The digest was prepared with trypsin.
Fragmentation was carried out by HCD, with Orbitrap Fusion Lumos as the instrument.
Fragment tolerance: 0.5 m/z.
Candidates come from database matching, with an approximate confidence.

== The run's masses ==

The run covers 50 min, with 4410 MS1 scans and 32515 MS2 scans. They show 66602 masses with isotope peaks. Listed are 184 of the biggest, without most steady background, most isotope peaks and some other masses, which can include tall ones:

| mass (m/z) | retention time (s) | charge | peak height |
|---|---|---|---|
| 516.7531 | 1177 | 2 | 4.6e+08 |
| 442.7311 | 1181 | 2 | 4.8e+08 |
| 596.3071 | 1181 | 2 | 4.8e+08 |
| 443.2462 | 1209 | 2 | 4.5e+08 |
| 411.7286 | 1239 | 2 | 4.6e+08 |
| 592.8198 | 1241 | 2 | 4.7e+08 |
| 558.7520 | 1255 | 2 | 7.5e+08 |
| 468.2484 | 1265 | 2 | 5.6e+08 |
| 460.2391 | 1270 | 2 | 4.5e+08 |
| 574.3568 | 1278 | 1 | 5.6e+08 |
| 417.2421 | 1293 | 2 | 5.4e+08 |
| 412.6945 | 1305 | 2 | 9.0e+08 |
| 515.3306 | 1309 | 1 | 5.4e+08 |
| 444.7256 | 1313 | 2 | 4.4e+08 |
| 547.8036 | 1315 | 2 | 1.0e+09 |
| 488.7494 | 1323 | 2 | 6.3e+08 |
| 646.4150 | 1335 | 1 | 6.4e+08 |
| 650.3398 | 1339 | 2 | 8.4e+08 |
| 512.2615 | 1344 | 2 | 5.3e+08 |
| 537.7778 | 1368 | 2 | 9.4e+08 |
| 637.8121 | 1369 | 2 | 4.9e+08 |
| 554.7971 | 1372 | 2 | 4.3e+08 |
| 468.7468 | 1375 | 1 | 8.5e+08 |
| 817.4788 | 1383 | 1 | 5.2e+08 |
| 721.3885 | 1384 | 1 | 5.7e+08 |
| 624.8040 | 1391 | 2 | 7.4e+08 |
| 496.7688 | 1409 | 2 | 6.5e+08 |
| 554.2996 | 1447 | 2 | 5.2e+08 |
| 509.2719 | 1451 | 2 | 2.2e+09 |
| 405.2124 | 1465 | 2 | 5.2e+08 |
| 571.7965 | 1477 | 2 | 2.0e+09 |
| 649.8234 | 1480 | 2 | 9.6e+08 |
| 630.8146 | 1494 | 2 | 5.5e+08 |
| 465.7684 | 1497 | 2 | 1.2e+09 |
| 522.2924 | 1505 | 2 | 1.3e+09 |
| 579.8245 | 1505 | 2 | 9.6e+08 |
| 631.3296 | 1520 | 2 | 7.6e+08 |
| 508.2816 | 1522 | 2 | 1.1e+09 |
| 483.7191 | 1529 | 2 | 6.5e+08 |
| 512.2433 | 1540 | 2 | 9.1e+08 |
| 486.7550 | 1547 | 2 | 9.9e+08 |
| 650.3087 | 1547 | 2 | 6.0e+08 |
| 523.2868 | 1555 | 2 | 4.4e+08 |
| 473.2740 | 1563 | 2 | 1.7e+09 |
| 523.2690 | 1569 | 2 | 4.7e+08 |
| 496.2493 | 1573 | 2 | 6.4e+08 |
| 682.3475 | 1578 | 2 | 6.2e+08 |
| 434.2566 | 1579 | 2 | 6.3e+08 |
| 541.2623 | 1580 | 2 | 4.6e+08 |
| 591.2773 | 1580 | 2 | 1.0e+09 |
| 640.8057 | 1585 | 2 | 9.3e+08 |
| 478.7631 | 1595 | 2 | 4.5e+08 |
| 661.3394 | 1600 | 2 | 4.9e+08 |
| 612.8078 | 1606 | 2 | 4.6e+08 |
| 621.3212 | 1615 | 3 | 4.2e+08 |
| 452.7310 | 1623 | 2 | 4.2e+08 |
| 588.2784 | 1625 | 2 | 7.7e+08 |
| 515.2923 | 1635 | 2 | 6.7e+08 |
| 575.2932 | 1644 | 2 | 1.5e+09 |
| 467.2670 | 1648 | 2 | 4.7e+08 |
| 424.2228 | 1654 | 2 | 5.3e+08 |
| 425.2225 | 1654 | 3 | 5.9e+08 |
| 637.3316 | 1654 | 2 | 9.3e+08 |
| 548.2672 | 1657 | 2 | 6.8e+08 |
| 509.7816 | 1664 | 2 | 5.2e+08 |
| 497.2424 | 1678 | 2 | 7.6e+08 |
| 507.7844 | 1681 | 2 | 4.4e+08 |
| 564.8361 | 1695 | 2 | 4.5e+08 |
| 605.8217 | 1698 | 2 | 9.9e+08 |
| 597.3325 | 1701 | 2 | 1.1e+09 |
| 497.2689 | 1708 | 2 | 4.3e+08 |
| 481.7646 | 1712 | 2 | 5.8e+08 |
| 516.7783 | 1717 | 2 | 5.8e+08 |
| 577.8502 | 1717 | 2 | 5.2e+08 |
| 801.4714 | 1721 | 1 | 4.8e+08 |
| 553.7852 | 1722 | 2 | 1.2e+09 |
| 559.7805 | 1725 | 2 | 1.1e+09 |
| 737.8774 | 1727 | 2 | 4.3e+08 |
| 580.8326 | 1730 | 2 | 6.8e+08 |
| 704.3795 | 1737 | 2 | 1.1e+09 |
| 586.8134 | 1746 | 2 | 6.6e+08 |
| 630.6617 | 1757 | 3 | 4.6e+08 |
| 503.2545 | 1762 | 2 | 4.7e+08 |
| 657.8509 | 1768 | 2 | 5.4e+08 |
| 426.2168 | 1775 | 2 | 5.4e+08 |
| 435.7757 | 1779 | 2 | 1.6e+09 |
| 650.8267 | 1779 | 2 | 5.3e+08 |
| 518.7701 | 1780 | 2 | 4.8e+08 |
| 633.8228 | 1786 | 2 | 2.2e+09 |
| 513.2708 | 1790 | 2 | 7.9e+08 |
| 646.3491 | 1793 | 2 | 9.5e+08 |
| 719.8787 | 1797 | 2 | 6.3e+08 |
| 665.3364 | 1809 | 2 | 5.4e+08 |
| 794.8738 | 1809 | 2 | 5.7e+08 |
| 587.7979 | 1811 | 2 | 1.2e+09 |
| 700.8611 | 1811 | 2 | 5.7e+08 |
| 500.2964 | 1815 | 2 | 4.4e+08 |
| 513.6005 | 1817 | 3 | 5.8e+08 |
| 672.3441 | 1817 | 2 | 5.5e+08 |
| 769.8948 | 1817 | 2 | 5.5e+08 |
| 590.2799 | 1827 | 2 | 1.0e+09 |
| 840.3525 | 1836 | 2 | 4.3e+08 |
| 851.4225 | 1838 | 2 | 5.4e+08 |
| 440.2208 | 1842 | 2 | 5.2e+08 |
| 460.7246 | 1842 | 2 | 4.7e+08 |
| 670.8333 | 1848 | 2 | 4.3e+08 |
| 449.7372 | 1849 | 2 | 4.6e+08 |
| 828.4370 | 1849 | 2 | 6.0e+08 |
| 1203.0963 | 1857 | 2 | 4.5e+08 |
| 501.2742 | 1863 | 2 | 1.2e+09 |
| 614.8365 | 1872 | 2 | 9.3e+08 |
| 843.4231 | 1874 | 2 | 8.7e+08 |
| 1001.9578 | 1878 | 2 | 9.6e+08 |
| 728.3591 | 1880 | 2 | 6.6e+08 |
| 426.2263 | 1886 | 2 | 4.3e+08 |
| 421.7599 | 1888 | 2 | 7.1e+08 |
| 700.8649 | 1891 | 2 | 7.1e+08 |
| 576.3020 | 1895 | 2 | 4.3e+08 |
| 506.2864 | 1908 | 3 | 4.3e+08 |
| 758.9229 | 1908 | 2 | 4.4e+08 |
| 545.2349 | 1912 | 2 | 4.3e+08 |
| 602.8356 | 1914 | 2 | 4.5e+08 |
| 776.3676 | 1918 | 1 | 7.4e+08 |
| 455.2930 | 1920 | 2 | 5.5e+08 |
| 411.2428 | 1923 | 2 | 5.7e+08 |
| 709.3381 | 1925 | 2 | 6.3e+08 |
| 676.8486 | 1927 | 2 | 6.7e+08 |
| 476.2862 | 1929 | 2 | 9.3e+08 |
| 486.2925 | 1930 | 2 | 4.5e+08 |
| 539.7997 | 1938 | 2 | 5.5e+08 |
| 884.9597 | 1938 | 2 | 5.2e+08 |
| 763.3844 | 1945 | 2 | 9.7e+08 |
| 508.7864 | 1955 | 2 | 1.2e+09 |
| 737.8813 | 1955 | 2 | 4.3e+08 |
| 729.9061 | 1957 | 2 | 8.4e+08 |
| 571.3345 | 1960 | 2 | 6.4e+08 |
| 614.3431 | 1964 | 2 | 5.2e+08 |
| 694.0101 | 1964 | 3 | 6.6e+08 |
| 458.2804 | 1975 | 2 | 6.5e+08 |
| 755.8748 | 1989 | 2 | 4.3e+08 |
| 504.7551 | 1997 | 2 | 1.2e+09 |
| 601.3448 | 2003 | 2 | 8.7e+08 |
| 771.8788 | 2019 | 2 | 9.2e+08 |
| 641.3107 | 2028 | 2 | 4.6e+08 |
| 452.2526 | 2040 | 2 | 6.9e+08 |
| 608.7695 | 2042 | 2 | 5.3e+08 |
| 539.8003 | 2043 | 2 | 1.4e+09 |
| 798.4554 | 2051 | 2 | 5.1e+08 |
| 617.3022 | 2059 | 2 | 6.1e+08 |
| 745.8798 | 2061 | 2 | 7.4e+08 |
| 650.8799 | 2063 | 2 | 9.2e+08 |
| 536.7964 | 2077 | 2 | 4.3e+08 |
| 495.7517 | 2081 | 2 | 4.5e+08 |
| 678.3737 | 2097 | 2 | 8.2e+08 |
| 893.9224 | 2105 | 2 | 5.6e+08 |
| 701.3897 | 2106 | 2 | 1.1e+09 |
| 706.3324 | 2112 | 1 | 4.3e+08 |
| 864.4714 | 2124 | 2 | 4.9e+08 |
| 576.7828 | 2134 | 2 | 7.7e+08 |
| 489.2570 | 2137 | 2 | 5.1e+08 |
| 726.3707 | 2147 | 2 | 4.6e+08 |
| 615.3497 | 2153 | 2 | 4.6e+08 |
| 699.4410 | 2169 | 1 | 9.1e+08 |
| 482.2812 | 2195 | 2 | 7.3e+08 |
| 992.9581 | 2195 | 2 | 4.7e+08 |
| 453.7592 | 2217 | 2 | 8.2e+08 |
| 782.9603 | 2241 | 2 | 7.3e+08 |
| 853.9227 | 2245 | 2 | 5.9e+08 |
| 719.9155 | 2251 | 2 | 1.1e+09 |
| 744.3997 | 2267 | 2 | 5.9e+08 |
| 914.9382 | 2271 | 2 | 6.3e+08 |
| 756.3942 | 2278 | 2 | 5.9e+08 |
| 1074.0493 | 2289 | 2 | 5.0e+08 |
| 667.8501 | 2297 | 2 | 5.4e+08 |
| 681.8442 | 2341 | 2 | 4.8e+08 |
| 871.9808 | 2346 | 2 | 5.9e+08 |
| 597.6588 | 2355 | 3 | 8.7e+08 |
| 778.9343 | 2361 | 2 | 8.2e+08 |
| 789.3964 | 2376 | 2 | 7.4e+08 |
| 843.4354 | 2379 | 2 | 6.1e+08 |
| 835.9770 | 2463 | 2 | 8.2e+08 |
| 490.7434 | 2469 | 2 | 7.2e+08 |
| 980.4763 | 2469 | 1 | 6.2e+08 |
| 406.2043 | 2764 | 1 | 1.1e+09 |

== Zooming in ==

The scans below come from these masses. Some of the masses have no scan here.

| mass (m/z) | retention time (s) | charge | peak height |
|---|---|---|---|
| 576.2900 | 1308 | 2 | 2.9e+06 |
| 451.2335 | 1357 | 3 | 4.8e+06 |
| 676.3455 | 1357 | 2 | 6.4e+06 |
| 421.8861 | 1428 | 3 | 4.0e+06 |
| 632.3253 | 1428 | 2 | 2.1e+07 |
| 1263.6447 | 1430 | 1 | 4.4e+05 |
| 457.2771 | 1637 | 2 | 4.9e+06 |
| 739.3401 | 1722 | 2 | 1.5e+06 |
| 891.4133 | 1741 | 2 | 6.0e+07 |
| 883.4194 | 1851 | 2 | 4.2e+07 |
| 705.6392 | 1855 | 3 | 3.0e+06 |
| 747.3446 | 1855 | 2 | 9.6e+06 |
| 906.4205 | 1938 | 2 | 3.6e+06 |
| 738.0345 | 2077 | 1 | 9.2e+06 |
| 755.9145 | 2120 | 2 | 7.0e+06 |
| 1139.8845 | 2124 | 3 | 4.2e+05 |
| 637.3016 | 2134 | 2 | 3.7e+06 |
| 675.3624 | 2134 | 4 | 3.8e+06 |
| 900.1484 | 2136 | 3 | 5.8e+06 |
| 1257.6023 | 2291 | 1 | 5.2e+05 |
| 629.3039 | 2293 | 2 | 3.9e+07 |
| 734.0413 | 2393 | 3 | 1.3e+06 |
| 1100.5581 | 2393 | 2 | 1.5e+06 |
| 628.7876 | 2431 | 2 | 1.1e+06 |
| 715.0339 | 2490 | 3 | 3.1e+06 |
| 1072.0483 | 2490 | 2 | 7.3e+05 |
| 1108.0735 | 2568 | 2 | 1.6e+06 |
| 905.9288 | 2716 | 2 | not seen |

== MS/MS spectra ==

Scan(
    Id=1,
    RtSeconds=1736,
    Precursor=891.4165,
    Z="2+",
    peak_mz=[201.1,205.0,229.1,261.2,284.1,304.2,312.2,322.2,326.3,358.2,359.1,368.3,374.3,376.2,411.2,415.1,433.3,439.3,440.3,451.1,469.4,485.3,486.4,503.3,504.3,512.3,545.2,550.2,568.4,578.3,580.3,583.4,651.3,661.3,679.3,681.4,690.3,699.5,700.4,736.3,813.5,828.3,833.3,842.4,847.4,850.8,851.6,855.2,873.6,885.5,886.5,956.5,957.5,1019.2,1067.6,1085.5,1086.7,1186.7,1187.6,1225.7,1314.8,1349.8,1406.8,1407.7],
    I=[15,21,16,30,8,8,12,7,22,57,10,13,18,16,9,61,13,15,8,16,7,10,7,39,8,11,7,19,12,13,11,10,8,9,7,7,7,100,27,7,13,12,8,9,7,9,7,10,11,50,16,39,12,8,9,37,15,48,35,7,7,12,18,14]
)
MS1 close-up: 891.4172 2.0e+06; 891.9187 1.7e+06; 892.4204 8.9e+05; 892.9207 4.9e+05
Best hit: EVM(ox)GYTEAGEPVEINK
Probability correct: 0.99
Ion assignments: 261.2 [y2], 374.3 [y3], 503.3 [y4], 699.5 [y6], 885.5 [y8], 956.5 [y9], 1085.5 [y10], 1186.7 [y11], 1349.8 [y12], 1406.8 [y13], 229.1 [b2], 376.2 [b3], 433.3 [b4], 485.3 [y4-18], 681.4 [y6-18], 1067.6 [y10-18], 358.2 [b3-18], 415.1 [b4-18], 578.3 [b5-18], 679.3 [b6-18], 201.1 [a2], 359.1 [b3-18 13C], 504.3 [y4 13C], 700.4 [y6 13C], 886.5 [y8 13C], 957.5 [y9 13C], 1086.7 [y10 13C], 1187.6 [y11 13C], 1407.7 [y13 13C]

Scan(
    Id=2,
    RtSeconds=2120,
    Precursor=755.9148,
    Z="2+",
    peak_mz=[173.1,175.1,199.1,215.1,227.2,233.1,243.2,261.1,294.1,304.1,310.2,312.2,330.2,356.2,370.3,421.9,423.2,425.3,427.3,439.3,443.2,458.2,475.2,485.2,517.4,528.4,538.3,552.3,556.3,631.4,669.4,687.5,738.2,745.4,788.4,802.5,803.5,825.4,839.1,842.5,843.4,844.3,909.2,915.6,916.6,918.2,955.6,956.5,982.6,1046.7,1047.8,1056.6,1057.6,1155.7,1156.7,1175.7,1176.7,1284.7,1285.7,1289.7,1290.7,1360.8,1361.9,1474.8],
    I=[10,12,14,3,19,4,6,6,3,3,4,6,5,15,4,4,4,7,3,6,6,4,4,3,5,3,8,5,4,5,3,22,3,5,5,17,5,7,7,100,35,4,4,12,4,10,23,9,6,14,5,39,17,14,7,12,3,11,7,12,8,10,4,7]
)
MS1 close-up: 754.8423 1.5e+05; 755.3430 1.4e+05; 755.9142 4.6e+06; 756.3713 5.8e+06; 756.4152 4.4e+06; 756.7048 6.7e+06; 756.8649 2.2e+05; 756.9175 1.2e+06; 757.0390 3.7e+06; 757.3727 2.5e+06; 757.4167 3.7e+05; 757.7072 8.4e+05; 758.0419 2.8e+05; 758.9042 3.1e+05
Best hit: LLEVTLPNGVANDR
Probability correct: 0.99
Ion assignments: 175.1 [y1], 475.2 [y4], 631.4 [y6], 745.4 [y7], 842.5 [y8], 421.9 [y8^2], 955.6 [y9], 1056.6 [y10], 1155.7 [y11], 1284.7 [y12], 227.2 [b2], 356.2 [b3], 669.4 [b6], 458.2 [y4-17], 825.4 [y8-17], 538.3 [b5-18], 199.1 [a2], 427.3 [a4], 528.4 [a5], 843.4 [y8 13C], 956.5 [y9 13C], 1057.6 [y10 13C], 1156.7 [y11 13C], 1285.7 [y12 13C]

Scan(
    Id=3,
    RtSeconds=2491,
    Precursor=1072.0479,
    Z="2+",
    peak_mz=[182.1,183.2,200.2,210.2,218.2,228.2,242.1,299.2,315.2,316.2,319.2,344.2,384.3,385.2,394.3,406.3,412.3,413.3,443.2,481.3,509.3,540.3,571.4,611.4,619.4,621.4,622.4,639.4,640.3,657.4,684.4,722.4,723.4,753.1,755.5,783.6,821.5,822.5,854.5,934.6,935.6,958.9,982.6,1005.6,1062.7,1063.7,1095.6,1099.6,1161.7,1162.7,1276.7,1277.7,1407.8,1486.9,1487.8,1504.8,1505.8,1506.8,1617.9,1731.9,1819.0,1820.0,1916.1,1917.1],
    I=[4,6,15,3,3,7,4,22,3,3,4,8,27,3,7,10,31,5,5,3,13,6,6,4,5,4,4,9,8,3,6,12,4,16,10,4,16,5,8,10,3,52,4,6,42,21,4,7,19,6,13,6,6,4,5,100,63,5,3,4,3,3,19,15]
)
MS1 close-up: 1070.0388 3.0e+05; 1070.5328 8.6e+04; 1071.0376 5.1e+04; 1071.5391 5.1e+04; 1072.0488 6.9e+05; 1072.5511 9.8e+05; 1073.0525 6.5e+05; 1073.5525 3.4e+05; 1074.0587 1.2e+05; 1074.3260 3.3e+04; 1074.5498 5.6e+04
Best hit: QVPSGGLPMDVGAIVCNVSTAK
Probability correct: 0.99
Ion assignments: 218.2 [y2], 319.2 [y3], 406.3 [y4], 619.4 [y6], 722.4 [y7], 821.5 [y8], 934.6 [y9], 1005.6 [y10], 1062.7 [y11], 1161.7 [y12], 1276.7 [y13], 1407.8 [y14], 1504.8 [y15], 753.1 [y15^2], 1617.9 [y16], 1731.9 [y18], 1819.0 [y19], 1916.1 [y20], 958.9 [y20^2], 228.2 [b2], 412.3 [b4], 639.4 [b7], 982.6 [b10], 1486.9 [y15-18], 1487.8 [y15-17], 210.2 [b2-18], 394.3 [b4-18], 509.3 [b6-17], 621.4 [b7-18], 384.3 [a4], 611.4 [a7], 200.2 [a2 or y2-18], 413.3 [b4 13C], 723.4 [y7 13C], 822.5 [y8 13C], 935.6 [y9 13C], 1063.7 [y11 13C], 1162.7 [y12 13C], 1277.7 [y13 13C], 1505.8 [y15 13C], 1820.0 [y19 13C], 1917.1 [y20 13C]

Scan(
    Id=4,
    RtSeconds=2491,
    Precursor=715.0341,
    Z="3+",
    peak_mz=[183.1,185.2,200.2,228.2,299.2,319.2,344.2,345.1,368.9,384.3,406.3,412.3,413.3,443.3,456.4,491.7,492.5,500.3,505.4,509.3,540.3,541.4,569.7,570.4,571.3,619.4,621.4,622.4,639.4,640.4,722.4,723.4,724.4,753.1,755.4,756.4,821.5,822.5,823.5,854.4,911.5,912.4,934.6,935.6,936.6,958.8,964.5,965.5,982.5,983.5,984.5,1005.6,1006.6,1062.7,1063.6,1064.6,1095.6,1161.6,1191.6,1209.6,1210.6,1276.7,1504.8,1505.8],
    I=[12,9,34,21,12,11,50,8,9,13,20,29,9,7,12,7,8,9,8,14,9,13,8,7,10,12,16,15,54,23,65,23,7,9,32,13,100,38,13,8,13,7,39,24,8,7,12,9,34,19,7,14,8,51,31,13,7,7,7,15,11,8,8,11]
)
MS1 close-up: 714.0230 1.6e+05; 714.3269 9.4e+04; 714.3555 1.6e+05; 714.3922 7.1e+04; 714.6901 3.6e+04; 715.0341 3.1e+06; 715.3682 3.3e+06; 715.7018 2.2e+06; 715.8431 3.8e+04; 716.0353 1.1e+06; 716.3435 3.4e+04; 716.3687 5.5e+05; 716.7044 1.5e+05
Same neutral mass as scan 3, in a different charge state and at about the same time. Shared peaks include that scan's y9, y10, y11, y12, y13, y15, y15^2 and y20^2.
Best hit: QVPSGGLPMDVGAIVCNVSTAK
Probability correct: 0.99
Ion assignments: 319.2 [y3], 406.3 [y4], 505.4 [y5], 619.4 [y6], 722.4 [y7], 821.5 [y8], 934.6 [y9], 1005.6 [y10], 1062.7 [y11], 1161.6 [y12], 1276.7 [y13], 1504.8 [y15], 753.1 [y15^2], 958.8 [y20^2], 228.2 [b2], 412.3 [b4], 639.4 [b7], 368.9 [b8^2], 982.5 [b10], 541.4 [b11^2], 569.7 [b12^2], 1209.6 [b13], 509.3 [b6-17], 621.4 [b7-18], 964.5 [b10-18], 1191.6 [b13-18], 384.3 [a4], 200.2 [a2 or y2-18], 413.3 [b4 13C], 640.4 [b7 13C], 723.4 [y7 13C], 822.5 [y8 13C], 935.6 [y9 13C], 983.5 [b10 13C], 1006.6 [y10 13C], 1063.6 [y11 13C], 1210.6 [b13 13C]

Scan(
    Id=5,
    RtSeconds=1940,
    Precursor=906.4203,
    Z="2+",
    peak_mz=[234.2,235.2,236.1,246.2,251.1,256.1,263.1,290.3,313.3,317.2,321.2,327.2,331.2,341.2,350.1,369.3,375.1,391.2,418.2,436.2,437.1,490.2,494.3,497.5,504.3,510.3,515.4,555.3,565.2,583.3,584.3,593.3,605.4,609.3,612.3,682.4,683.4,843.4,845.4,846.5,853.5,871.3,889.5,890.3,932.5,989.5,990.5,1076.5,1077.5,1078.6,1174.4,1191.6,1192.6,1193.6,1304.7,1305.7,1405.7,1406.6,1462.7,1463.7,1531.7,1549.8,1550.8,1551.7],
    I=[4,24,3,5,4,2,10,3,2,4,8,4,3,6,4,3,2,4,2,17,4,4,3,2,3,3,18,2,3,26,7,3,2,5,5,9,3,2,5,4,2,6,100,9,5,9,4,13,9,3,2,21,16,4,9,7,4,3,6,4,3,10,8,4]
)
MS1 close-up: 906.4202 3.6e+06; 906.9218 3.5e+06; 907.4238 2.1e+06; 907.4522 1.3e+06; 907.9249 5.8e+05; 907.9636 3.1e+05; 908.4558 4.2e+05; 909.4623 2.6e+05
Best hit: VYSGTIDSGSYVFN(deam)SSK
Probability correct: 0.99
Ion assignments: 234.2 [y2], 321.2 [y3], 436.2 [y4], 583.3 [y5], 682.4 [y6], 845.4 [y7], 932.5 [y8], 989.5 [y9], 1076.5 [y10], 1191.6 [y11], 1304.7 [y12], 1405.7 [y13], 1462.7 [y14], 1549.8 [y15], 263.1 [b2], 350.1 [b3], 418.2 [y4-18], 1531.7 [y15-18], 490.2 [b5-18], 235.2 [a2], 593.3 [a6], 437.1 [y4 13C], 584.3 [y5 13C], 683.4 [y6 13C], 990.5 [y9 13C], 1077.5 [y10 13C], 1192.6 [y11 13C], 1305.7 [y12 13C], 1406.6 [y13 13C], 1550.8 [y15 13C]

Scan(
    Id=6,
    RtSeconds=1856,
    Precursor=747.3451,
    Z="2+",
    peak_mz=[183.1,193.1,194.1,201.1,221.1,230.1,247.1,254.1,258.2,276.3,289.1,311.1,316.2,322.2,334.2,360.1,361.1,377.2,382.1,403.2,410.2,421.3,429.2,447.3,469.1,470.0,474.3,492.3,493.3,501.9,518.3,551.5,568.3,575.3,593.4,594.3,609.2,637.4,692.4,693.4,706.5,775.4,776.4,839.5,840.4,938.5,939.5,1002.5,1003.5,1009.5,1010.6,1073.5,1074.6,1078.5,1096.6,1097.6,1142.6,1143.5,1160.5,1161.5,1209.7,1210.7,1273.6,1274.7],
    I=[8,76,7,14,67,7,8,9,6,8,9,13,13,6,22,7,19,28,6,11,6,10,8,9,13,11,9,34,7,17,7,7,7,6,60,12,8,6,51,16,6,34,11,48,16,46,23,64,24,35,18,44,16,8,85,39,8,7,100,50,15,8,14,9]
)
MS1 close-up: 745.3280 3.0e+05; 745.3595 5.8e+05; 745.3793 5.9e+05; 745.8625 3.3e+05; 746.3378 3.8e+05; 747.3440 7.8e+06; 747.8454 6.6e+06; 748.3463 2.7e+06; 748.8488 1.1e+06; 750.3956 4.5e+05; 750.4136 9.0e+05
Best hit: GYLSAYM(ox)VTDTEK
Probability correct: 0.99
Ion assignments: 276.3 [y2], 377.2 [y3], 593.4 [y5], 692.4 [y6], 839.5 [y7], 1002.5 [y8], 501.9 [y8^2], 1073.5 [y9], 1160.5 [y10], 1273.6 [y11], 221.1 [b2], 334.2 [b3], 421.3 [b4], 258.2 [y2-18], 360.1 [y3-17], 575.3 [y5-18], 1142.6 [y10-18], 316.2 [b3-18], 403.2 [b4-18], 193.1 [a2], 474.3 [b5-18 or y4-18], 492.3 [y4 or b5], 594.3 [y5 13C], 693.4 [y6 13C], 840.4 [y7 13C], 1003.5 [y8 13C], 1074.6 [y9 13C], 1161.5 [y10 13C], 1274.7 [y11 13C]

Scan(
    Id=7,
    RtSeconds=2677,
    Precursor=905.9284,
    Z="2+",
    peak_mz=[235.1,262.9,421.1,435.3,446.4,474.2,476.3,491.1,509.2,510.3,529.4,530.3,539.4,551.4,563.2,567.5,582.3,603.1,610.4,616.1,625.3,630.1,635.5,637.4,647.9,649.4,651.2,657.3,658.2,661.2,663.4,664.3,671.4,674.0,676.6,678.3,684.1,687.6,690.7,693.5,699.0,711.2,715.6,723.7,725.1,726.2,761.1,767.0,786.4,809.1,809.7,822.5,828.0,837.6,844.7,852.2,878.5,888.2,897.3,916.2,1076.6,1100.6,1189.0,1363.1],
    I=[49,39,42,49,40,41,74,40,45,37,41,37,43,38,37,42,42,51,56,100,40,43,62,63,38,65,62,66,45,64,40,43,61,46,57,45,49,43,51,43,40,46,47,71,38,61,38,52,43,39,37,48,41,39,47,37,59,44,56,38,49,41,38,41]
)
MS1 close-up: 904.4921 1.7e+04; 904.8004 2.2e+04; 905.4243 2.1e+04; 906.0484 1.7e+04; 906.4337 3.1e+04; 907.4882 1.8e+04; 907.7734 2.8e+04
Best hit: VYSGTIDSGSYVFNSSK
Probability correct: 0.90
Ion assignments: 435.3 [y4], 582.3 [y5], 262.9 [b2], 235.1 [a2], 897.3 [parent-18^2]

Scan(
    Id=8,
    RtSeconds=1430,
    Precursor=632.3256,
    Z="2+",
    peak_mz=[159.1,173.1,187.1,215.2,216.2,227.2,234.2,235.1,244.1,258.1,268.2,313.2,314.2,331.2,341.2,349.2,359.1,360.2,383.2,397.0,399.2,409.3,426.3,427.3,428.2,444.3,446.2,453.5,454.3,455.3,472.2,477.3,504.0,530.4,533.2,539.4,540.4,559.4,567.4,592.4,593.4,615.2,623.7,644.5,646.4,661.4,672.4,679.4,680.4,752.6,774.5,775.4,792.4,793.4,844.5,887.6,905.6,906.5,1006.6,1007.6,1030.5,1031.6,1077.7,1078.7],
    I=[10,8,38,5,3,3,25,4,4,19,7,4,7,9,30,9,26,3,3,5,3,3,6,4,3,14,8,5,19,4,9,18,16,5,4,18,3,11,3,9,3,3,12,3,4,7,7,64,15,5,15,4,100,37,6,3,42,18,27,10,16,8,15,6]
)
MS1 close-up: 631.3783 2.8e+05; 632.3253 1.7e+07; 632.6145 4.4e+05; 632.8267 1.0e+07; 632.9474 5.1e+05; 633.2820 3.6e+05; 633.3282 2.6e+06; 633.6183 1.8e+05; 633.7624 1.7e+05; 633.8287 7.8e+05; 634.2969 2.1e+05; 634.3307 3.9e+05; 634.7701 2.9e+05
Best hit: GEATIISDKDSK
Probability correct: 0.99
Ion assignments: 234.2 [y2], 349.2 [y3], 477.3 [y4], 592.4 [y5], 679.4 [y6], 792.4 [y7], 905.6 [y8], 1006.6 [y9], 504.0 [y9^2], 1077.7 [y10], 539.4 [y10^2], 187.1 [b2], 258.1 [b3], 359.1 [b4], 472.2 [b5], 672.4 [b7], 1030.5 [b10], 559.4 [b11^2], 661.4 [y6-18], 774.5 [y7-18], 341.2 [b4-18], 454.3 [b5-18], 567.4 [b6-18], 159.1 [a2], 444.3 [a5], 644.5 [a7], 331.2 [a4 or y3-18], 623.7 [parent-18^2], 360.2 [b4 13C], 593.4 [y5 13C], 680.4 [y6 13C], 793.4 [y7 13C], 906.5 [y8 13C], 1007.6 [y9 13C], 1031.6 [b10 13C], 1078.7 [y10 13C]

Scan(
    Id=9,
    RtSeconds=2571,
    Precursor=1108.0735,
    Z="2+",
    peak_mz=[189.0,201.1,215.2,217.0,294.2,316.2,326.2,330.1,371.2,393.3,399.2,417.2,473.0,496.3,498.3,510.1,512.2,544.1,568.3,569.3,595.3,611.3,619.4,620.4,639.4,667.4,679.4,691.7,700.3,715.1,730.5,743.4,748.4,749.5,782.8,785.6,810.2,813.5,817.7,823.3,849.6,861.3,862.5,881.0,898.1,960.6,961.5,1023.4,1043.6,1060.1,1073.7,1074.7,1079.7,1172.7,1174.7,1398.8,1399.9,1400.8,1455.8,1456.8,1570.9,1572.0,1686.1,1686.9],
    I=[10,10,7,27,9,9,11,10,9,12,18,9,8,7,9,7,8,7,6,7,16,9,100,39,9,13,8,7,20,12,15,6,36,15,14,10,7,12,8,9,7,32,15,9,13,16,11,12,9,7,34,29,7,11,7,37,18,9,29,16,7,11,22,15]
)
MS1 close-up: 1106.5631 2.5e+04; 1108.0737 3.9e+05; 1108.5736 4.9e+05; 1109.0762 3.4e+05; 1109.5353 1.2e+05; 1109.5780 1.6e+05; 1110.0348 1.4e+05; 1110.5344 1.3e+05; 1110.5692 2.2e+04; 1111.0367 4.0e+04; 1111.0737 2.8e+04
Best hit: SELSLDDGPEVLVLEPEVFK
Probability correct: 0.99
Ion assignments: 294.2 [y2], 393.3 [y3], 619.4 [y5], 748.4 [y6], 861.3 [y7], 960.6 [y8], 1073.7 [y9], 1172.7 [y10], 1398.8 [y12], 1455.8 [y13], 1570.9 [y14], 217.0 [b2], 330.1 [b3], 417.2 [b4], 730.5 [y6-18], 399.2 [b4-18], 512.2 [b5-18], 743.4 [b7-17], 189.0 [a2], 620.4 [y5 13C], 749.5 [y6 13C], 862.5 [y7 13C], 961.5 [y8 13C], 1399.9 [y12 13C], 1456.8 [y13 13C]

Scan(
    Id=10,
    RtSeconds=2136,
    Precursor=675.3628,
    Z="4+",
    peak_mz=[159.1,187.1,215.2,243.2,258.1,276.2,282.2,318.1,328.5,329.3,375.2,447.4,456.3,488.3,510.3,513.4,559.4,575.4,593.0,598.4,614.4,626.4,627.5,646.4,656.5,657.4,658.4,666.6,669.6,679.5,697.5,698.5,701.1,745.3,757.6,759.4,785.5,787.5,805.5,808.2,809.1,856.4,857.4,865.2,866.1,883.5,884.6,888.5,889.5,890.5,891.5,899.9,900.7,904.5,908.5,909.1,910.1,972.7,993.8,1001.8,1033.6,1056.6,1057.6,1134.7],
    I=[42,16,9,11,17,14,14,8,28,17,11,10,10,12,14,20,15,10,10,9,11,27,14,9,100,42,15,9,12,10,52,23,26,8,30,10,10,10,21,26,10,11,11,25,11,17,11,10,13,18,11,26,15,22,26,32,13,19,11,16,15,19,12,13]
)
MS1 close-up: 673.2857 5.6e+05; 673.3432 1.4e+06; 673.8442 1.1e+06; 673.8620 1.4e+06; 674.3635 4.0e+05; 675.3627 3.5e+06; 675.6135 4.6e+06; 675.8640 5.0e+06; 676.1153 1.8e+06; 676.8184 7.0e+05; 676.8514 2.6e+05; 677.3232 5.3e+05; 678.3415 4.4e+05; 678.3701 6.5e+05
Best hit: KVIDGIAWSNTLTDKGDEVPALVEK
Probability correct: 0.99
Ion assignments: 276.2 [y2], 375.2 [y3], 488.3 [y4], 559.4 [y5], 656.5 [y6], 884.6 [y8], 1056.6 [y10], 593.0 [y11^2], 701.1 [y13^2], 757.6 [y14^2], 808.2 [y15^2], 865.2 [y16^2], 1001.8 [y18^2], 456.3 [b4], 513.4 [b5], 626.4 [b6], 697.5 [b7], 883.5 [b8], 972.7 [b18^2], 598.4 [a6], 159.1 [imm. W], 627.5 [b6 13C], 657.4 [y6 13C], 698.5 [b7 13C], 1057.6 [y10 13C]

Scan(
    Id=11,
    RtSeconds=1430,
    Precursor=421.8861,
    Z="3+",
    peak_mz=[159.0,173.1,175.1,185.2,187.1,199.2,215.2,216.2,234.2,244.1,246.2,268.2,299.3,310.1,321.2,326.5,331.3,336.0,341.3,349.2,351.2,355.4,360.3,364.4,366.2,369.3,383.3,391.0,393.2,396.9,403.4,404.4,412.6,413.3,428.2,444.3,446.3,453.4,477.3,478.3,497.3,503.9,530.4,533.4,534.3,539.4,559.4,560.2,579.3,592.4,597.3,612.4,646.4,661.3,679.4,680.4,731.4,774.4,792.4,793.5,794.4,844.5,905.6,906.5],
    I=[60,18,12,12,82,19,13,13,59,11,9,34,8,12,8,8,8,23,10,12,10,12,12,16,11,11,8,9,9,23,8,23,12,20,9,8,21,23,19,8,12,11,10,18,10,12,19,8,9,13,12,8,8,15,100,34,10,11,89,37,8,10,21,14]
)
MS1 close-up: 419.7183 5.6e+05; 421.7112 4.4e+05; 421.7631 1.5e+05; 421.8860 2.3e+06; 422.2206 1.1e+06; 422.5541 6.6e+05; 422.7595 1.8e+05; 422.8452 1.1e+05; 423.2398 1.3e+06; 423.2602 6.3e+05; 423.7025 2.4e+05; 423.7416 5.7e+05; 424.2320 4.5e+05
Same neutral mass as scan 8, in a different charge state and at about the same time. Recurring here: that scan's y3, y4, y5, y6, y7, y8, y9^2 and y10^2.
Best hit: GEATIISDKDSK
Probability correct: 0.99
Ion assignments: 234.2 [y2], 349.2 [y3], 175.1 [y3^2], 477.3 [y4], 592.4 [y5], 679.4 [y6], 792.4 [y7], 396.9 [y7^2], 905.6 [y8], 453.4 [y8^2], 503.9 [y9^2], 539.4 [y10^2], 187.1 [b2], 559.4 [b11^2], 159.0 [a2], 478.3 [y4 13C], 680.4 [y6 13C], 793.5 [y7 13C], 906.5 [y8 13C]

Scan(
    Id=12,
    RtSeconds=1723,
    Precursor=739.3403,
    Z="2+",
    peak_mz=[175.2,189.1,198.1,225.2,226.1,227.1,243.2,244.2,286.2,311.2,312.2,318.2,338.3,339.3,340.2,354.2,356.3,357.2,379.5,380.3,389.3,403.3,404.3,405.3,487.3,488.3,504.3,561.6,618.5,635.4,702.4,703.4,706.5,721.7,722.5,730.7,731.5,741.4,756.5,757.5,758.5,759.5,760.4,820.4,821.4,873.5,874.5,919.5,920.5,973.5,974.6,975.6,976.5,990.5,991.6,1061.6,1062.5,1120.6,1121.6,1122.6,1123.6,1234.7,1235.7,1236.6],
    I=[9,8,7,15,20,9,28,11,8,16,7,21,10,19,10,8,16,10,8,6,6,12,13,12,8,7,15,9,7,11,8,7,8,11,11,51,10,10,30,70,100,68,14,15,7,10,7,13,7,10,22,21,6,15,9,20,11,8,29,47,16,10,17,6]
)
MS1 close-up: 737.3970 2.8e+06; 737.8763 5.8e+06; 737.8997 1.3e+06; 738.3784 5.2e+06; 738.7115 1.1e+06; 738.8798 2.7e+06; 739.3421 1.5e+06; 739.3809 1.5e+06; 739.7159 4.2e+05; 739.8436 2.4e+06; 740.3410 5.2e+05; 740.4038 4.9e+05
Best hit: MGEVAAVNAMGGNEK
Probability correct: 0.99
Ion assignments: 504.3 [y5], 635.4 [y6], 706.5 [y7], 820.4 [y8], 919.5 [y9], 990.5 [y10], 1061.6 [y11], 189.1 [b2], 318.2 [b3], 488.3 [b5], 974.6 [b10], 973.5 [y10-17], 389.3 [a4], 730.7 [parent-18^2], 821.4 [y8 13C], 920.5 [y9 13C], 991.6 [y10 13C], 1062.5 [y11 13C]

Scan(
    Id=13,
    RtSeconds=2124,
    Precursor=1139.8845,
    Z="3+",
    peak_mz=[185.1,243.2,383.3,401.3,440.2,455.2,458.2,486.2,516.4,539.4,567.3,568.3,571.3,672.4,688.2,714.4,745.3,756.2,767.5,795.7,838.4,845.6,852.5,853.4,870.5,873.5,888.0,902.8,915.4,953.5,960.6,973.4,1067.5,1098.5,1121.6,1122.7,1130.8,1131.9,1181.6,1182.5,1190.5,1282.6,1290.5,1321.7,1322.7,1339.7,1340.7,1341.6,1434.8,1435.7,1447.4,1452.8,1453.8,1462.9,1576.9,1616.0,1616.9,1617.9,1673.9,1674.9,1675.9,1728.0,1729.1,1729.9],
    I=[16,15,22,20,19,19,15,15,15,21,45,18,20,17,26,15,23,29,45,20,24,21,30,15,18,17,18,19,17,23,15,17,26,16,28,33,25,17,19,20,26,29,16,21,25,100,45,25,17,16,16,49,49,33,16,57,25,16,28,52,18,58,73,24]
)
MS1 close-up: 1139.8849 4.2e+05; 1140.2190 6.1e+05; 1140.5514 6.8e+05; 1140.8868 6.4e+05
Best hit: IASEIGMEKPEELM(ox)EVYIGTNNGETVGYTVK
Probability correct: 0.80
Alternatives: IASEIGM(ox)EKPEELMEVYIGTNNGETVGYTVK (0.10)
Ion assignments for the first candidate: 567.3 [y5], 767.5 [y7], 953.5 [y9], 1067.5 [y10], 1181.6 [y11], 1282.6 [y12], 1339.7 [y13], 1452.8 [y14], 1616.0 [y15], 185.1 [b2], 401.3 [b4], 571.3 [b6], 714.4 [b13^2], 852.5 [b15^2], 1321.7 [y13-18], 1322.7 [y13-17], 1434.8 [y14-18], 568.3 [y5 13C], 1340.7 [y13 13C], 1453.8 [y14 13C], 1616.9 [y15 13C]

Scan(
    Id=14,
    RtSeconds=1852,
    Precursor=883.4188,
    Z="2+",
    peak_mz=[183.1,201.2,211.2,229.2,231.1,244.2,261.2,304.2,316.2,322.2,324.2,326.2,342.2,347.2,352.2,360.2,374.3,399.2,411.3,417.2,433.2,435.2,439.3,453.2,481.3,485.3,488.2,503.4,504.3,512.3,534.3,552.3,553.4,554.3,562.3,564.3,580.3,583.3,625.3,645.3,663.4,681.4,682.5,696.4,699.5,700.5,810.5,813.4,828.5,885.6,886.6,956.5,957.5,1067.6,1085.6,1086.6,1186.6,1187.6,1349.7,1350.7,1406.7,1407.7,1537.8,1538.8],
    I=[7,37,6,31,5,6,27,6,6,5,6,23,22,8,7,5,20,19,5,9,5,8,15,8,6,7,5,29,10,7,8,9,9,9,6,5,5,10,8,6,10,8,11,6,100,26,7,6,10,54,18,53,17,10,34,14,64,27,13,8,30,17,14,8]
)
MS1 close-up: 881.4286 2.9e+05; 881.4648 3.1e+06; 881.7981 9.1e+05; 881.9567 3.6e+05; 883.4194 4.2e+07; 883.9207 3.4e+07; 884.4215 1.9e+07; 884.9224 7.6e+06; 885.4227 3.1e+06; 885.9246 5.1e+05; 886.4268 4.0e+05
Compared with scan 1, this peptide measures about 16.00 Da lighter. Recurring here: that scan's y4, y6, y8, y9, y10, y11, y12 and y13. Moved by the same mass: scan 1's b3 to 360.2, b4 to 417.2.
Best hit: EVMGYTEAGEPVEINK
Probability correct: 0.99
Ion assignments: 261.2 [y2], 374.3 [y3], 503.4 [y4], 699.5 [y6], 828.5 [y7], 885.6 [y8], 956.5 [y9], 1085.6 [y10], 1186.6 [y11], 1349.7 [y12], 1406.7 [y13], 1537.8 [y14], 229.2 [b2], 360.2 [b3], 417.2 [b4], 580.3 [b5], 244.2 [y2-17], 485.3 [y4-18], 682.5 [y6-17], 211.2 [b2-18], 342.2 [b3-18], 399.2 [b4-18], 562.3 [b5-18], 663.4 [b6-18], 201.2 [a2], 552.3 [a5], 681.4 [b6 or y6-18], 1067.6 [b10 or y10-18], 504.3 [y4 13C], 700.5 [y6 13C], 886.6 [y8 13C], 957.5 [y9 13C], 1086.6 [y10 13C], 1187.6 [y11 13C], 1350.7 [y12 13C], 1407.7 [y13 13C], 1538.8 [y14 13C]

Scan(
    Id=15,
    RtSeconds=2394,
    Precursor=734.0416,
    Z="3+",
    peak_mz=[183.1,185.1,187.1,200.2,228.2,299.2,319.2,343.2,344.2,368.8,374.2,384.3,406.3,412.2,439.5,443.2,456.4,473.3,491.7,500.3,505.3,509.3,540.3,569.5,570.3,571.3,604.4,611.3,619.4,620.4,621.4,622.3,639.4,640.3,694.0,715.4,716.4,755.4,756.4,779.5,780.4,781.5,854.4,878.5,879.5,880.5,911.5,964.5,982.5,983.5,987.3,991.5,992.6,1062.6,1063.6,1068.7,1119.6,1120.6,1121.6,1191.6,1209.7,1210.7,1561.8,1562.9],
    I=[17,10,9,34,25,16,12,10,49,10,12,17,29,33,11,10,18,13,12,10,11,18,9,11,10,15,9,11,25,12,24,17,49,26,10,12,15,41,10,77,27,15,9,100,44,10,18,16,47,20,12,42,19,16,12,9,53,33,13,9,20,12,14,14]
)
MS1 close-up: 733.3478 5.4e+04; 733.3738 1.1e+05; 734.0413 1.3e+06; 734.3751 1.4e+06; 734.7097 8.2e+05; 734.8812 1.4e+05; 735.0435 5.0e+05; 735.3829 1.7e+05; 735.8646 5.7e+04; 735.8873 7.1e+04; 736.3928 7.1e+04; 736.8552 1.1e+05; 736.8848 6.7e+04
Against scan 3, this peptide measures about 57.02 Da heavier. The peaks in common include that scan's b2, b4, b7, b10, y3, y4 and y6. Moved by the same mass: scan 3's y7 to 779.5, y8 to 878.5, y9 to 991.5, y10 to 1062.6, y11 to 1119.6.
Best hit: QVPSGGLPMDVGAIVC(cam)NVSTAK
Probability correct: 0.99
Ion assignments: 319.2 [y3], 406.3 [y4], 505.3 [y5], 619.4 [y6], 779.5 [y7], 878.5 [y8], 991.5 [y9], 1062.6 [y10], 1119.6 [y11], 1561.8 [y15], 987.3 [y20^2], 228.2 [b2], 412.2 [b4], 639.4 [b7], 982.5 [b10], 1209.7 [b13], 509.3 [b6-17], 621.4 [b7-18], 964.5 [b10-18], 1191.6 [b13-18], 384.3 [a4], 200.2 [a2 or y2-18], 620.4 [y6 13C], 640.3 [b7 13C], 780.4 [y7 13C], 879.5 [y8 13C], 983.5 [b10 13C], 992.6 [y9 13C], 1120.6 [y11 13C], 1210.7 [b13 13C], 1562.9 [y15 13C]

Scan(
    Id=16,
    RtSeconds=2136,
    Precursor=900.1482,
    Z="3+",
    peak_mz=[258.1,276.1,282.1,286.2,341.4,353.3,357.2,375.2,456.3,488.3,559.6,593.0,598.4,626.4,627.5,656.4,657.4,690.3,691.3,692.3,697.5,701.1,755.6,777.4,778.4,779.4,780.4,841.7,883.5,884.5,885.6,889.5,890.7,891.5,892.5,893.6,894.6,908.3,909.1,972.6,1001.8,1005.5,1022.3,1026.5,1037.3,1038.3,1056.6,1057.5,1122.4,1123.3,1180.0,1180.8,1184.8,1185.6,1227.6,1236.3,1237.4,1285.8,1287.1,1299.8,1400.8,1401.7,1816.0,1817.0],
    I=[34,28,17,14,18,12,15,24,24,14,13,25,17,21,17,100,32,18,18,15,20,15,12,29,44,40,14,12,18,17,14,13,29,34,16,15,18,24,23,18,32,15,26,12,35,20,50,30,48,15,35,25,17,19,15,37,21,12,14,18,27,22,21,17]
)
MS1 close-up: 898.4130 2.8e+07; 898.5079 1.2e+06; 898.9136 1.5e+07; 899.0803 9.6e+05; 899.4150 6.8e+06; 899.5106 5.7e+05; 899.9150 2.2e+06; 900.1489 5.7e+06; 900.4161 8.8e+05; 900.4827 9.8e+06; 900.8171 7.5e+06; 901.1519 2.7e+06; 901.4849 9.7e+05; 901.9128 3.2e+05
The same neutral mass as scan 10, at another charge and at about the same time. Shared peaks include scan 10's y3, y4, y6, y8, y10, y11^2, y13^2 and y18^2.
Best hit: KVIDGIAWSNTLTDKGDEVPALVEK
Probability correct: 0.99
Ion assignments: 276.1 [y2], 375.2 [y3], 488.3 [y4], 656.4 [y6], 755.6 [y7], 884.5 [y8], 1056.6 [y10], 1184.8 [y11], 593.0 [y11^2], 1299.8 [y12], 1400.8 [y13], 701.1 [y13^2], 1816.0 [y17], 1001.8 [y18^2], 1037.3 [y19^2], 1122.4 [y21^2], 1180.0 [y22^2], 1236.3 [y23^2], 1285.8 [y24^2], 341.4 [b3], 456.3 [b4], 626.4 [b6], 697.5 [b7], 883.5 [b8], 1185.6 [b11], 972.6 [b18^2], 1022.3 [b19^2], 258.1 [y2-18], 357.2 [y3-18], 598.4 [a6], 908.3 [b17^2 or y17^2], 657.4 [y6 13C], 1057.5 [y10 13C], 1401.7 [y13 13C], 1817.0 [y17 13C]

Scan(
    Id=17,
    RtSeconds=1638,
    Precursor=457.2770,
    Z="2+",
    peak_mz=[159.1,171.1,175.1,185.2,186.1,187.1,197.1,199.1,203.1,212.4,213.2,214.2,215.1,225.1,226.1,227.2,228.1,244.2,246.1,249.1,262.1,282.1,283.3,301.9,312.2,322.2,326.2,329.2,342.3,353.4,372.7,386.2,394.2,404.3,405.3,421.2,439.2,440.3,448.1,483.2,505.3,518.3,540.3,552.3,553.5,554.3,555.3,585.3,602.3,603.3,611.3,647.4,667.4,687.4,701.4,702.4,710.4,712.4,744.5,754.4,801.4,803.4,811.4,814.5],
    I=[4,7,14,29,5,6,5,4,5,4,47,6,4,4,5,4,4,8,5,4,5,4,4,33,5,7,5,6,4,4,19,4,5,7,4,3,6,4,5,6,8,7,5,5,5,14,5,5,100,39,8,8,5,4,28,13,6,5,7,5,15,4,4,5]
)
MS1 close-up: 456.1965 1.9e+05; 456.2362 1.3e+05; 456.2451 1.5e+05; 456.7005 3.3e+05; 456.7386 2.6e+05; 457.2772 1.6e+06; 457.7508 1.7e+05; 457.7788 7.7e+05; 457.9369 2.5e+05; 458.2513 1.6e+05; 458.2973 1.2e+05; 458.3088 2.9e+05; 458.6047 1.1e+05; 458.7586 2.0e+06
Best hit: VLVPTTGAR
Probability correct: 0.99
Ion assignments: 175.1 [y1], 404.3 [y4], 505.3 [y5], 602.3 [y6], 301.9 [y6^2], 701.4 [y7], 814.5 [y8], 213.2 [b2], 312.2 [b3], 611.3 [b6], 386.2 [y4-18], 244.2 [y5-18^2], 585.3 [y6-17], 185.2 [a2], 603.3 [y6 13C], 702.4 [y7 13C]

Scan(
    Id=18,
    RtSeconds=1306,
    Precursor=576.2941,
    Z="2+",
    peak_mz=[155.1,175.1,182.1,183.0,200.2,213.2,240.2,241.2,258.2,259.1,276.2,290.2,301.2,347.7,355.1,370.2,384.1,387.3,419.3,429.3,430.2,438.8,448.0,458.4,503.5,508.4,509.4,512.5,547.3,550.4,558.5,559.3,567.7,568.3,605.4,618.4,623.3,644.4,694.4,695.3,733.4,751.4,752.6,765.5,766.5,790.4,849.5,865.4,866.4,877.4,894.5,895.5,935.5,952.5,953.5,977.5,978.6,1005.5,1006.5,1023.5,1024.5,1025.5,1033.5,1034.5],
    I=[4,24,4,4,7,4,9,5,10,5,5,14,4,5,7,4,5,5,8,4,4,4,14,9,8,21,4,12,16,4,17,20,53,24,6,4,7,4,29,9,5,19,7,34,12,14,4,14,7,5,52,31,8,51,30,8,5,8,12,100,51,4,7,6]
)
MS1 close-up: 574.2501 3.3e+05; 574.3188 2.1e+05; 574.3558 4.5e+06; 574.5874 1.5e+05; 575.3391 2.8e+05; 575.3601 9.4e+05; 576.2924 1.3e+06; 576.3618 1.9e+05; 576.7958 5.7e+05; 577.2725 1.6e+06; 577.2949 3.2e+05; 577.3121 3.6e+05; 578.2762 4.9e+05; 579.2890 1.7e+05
Best hit: KASNGADYVAR
Probability correct: 0.99
Ion assignments: 175.1 [y1], 508.4 [y4], 623.3 [y5], 694.4 [y6], 347.7 [y6^2], 751.4 [y7], 865.4 [y8], 952.5 [y9], 1023.5 [y10], 512.5 [y10^2], 200.2 [b2], 458.4 [b5], 644.4 [b7], 977.5 [b10], 605.4 [y5-18], 733.4 [y7-18], 935.5 [y9-17], 1005.5 [y10-18], 1006.5 [y10-17], 503.5 [y10-18^2], 182.1 [b2-18], 384.1 [b4-17], 790.4 [b8-17], 567.7 [parent-18^2], 509.4 [y4 13C], 695.3 [y6 13C], 752.6 [y7 13C], 866.4 [y8 13C], 953.5 [y9 13C], 978.6 [b10 13C], 1024.5 [y10 13C]

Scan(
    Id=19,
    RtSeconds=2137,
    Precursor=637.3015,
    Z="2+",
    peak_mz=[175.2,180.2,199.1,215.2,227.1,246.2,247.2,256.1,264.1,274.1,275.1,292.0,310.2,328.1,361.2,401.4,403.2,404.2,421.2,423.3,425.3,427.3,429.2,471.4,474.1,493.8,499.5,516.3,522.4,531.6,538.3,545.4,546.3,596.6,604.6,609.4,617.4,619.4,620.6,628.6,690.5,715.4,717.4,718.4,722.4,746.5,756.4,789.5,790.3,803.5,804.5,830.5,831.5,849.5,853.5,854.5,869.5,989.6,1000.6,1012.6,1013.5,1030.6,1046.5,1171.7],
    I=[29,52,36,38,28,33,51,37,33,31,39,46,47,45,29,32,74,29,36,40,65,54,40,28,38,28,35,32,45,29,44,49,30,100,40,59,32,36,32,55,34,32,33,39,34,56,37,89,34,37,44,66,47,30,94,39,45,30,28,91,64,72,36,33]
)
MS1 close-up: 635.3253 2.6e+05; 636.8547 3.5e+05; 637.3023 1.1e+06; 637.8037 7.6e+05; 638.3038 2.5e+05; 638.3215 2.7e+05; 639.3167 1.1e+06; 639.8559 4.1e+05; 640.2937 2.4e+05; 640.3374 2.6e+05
Best hit: QYEPFALMM(ox)K
Probability correct: 0.55
Alternatives: QYEPFALM(ox)MK (0.45)
Ion assignments for the first candidate: 425.3 [y3], 538.3 [y4], 609.4 [y5], 756.4 [y6], 853.5 [y7], 427.3 [y7^2], 292.0 [b2], 421.2 [b3], 849.5 [b7], 274.1 [b2-18], 403.2 [b3-18], 718.4 [b6-18], 264.1 [a2], 628.6 [parent-18^2], 854.5 [y7 13C]

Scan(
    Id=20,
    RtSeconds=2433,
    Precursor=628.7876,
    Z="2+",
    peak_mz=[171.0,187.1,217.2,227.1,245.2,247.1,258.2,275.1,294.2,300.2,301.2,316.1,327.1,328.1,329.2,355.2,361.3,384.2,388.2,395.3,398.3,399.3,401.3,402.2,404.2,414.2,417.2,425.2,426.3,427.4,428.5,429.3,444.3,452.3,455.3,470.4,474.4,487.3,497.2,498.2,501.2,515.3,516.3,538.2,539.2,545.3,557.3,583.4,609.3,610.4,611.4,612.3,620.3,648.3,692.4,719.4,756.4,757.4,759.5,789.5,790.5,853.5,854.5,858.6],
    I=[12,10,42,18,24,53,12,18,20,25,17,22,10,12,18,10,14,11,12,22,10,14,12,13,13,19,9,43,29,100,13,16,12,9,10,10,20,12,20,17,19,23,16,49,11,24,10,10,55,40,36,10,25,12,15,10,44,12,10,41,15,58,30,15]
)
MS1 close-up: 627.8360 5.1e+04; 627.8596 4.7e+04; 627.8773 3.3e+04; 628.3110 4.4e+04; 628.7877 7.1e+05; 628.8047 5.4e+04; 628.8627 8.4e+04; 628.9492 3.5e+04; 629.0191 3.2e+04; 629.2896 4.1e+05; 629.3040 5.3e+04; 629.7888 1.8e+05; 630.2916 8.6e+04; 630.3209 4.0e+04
Best hit: (pyro)-QYEPFALMM(ox)K
Probability correct: 0.85
Alternatives: (pyro)-QYEPFALM(ox)MK (0.15)
Ion assignments for the first candidate: 294.2 [y2], 425.2 [y3], 538.2 [y4], 609.3 [y5], 756.4 [y6], 853.5 [y7], 427.4 [y7^2], 275.1 [b2], 404.2 [b3], 501.2 [b4], 648.3 [b5], 719.4 [b6], 258.2 [b2-17], 247.1 [a2], 539.2 [y4 13C], 757.4 [y6 13C], 854.5 [y7 13C]

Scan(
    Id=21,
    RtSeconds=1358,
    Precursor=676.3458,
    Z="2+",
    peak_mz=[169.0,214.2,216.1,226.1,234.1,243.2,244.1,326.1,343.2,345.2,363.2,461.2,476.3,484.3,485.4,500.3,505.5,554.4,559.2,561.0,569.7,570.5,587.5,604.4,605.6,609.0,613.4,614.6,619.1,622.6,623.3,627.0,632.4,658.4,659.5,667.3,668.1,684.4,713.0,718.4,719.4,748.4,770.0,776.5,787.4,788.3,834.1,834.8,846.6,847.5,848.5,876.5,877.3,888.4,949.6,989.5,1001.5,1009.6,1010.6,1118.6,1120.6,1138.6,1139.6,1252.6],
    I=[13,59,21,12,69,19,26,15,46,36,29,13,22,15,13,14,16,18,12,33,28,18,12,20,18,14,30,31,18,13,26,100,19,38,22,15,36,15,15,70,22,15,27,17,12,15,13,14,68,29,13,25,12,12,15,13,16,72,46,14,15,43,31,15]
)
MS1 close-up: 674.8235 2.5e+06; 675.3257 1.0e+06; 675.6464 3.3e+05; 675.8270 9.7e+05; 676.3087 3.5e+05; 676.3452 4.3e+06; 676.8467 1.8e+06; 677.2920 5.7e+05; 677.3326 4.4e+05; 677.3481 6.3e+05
Best hit: VNEYKNQIESK
Probability correct: 0.99
Ion assignments: 234.1 [y2], 363.2 [y3], 476.3 [y4], 604.4 [y5], 718.4 [y6], 846.6 [y7], 1009.6 [y8], 505.5 [y8^2], 1138.6 [y9], 1252.6 [y10], 627.0 [y10^2], 214.2 [b2], 343.2 [b3], 748.4 [b6], 876.5 [b7], 989.5 [b8], 1118.6 [b9], 216.1 [y2-18], 345.2 [y3-18], 1120.6 [y9-18], 326.1 [b3-17], 667.3 [parent-18^2], 719.4 [y6 13C], 847.5 [y7 13C], 877.3 [b7 13C], 1010.6 [y8 13C], 1139.6 [y9 13C]

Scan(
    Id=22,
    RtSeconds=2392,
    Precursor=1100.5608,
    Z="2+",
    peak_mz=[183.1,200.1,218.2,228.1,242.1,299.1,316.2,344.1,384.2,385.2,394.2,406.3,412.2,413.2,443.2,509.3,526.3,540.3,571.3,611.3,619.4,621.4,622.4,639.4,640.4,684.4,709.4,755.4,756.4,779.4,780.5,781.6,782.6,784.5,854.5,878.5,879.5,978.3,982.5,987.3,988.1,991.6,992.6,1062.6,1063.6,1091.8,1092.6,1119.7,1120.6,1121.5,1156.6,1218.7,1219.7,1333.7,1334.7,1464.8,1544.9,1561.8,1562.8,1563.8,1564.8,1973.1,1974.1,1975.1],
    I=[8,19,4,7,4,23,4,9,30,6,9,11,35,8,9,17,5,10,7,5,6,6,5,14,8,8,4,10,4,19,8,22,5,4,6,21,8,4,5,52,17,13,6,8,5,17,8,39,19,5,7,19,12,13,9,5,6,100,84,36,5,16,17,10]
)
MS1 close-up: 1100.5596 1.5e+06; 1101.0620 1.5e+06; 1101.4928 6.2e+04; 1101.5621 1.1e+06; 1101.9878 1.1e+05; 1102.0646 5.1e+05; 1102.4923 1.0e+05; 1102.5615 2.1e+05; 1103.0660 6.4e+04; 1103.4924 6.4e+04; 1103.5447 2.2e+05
Same neutral mass as scan 15, at another charge and at about the same time. Shared peaks include scan 15's y6, y7, y8, y9, y10, y11, y15 and y20^2.
Best hit: QVPSGGLPMDVGAIVC(cam)NVSTAK
Probability correct: 0.99
Ion assignments: 218.2 [y2], 406.3 [y4], 619.4 [y6], 779.4 [y7], 878.5 [y8], 991.6 [y9], 1062.6 [y10], 1119.7 [y11], 1218.7 [y12], 1333.7 [y13], 1464.8 [y14], 1561.8 [y15], 781.6 [y15^2], 1973.1 [y20], 987.3 [y20^2], 228.1 [b2], 412.2 [b4], 526.3 [b6], 639.4 [b7], 982.5 [b10], 1544.9 [y15-17], 978.3 [y20-18^2], 394.2 [b4-18], 509.3 [b6-17], 621.4 [b7-18], 384.2 [a4], 611.3 [a7], 200.1 [a2 or y2-18], 1091.8 [parent-18^2], 413.2 [b4 13C], 780.5 [y7 13C], 879.5 [y8 13C], 992.6 [y9 13C], 1219.7 [y12 13C], 1334.7 [y13 13C], 1562.8 [y15 13C], 1974.1 [y20 13C]

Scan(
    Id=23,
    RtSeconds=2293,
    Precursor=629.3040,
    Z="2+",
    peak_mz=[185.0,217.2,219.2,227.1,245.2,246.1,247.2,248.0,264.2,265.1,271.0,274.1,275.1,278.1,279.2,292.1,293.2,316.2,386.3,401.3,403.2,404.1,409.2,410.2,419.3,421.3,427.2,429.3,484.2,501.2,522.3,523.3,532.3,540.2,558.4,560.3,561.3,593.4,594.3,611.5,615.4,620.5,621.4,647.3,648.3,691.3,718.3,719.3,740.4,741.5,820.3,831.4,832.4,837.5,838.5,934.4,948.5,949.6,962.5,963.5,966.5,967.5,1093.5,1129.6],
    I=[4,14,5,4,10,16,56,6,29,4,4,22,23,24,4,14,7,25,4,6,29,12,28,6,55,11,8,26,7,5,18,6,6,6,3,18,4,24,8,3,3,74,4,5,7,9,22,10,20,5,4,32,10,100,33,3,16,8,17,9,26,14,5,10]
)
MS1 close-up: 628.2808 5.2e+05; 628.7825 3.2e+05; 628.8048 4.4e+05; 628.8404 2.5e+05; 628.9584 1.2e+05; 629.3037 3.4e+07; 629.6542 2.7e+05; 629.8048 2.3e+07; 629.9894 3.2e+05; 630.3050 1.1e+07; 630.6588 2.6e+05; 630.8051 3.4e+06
Best hit: QYEPFALMMK
Probability correct: 0.99
Ion assignments: 278.1 [y2], 409.2 [y3], 522.3 [y4], 593.4 [y5], 740.4 [y6], 837.5 [y7], 419.3 [y7^2], 966.5 [y8], 1129.6 [y9], 292.1 [b2], 421.3 [b3], 948.5 [y8-18], 274.1 [b2-18], 275.1 [b2-17], 403.2 [b3-18], 501.2 [b4-17], 647.3 [b5-18], 648.3 [b5-17], 718.3 [b6-18], 831.4 [b7-18], 962.5 [b8-18], 1093.5 [b9-18], 264.2 [a2], 620.5 [parent-18^2], 410.2 [y3 13C], 523.3 [y4 13C], 594.3 [y5 13C], 741.5 [y6 13C], 838.5 [y7 13C], 963.5 [b8-18 13C], 967.5 [y8 13C]

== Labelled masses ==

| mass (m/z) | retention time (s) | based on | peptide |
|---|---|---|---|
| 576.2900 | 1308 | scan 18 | KASNGADYVAR |
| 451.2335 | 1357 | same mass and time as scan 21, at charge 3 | VNEYKNQIESK |
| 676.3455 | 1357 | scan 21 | VNEYKNQIESK |
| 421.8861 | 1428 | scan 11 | GEATIISDKDSK |
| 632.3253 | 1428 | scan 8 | GEATIISDKDSK |
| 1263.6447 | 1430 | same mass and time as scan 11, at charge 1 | GEATIISDKDSK |
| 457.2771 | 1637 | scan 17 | VLVPTTGAR |
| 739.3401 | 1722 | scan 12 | MGEVAAVNAMGGNEK |
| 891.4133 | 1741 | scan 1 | EVM(ox)GYTEAGEPVEINK |
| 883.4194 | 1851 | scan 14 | EVMGYTEAGEPVEINK |
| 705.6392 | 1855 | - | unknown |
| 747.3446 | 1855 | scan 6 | GYLSAYM(ox)VTDTEK |
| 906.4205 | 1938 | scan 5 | VYSGTIDSGSYVFN(deam)SSK |
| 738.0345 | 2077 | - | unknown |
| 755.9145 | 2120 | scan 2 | LLEVTLPNGVANDR |
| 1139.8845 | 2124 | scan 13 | IASEIGMEKPEELM(ox)EVYIGTNNGETVGYTVK (site uncertain) |
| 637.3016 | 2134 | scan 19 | QYEPFALMM(ox)K (site uncertain) |
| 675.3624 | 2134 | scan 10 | KVIDGIAWSNTLTDKGDEVPALVEK |
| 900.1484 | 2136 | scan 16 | KVIDGIAWSNTLTDKGDEVPALVEK |
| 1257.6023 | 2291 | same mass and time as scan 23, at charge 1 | QYEPFALMMK |
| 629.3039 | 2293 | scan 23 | QYEPFALMMK |
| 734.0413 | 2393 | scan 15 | QVPSGGLPMDVGAIVC(cam)NVSTAK |
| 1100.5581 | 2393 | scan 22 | QVPSGGLPMDVGAIVC(cam)NVSTAK |
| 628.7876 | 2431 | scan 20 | (pyro)-QYEPFALMM(ox)K (site uncertain) |
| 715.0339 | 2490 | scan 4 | QVPSGGLPMDVGAIVCNVSTAK |
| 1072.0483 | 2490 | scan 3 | QVPSGGLPMDVGAIVCNVSTAK |
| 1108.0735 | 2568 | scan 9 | SELSLDDGPEVLVLEPEVFK |
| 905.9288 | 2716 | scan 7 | VYSGTIDSGSYVFNSSK |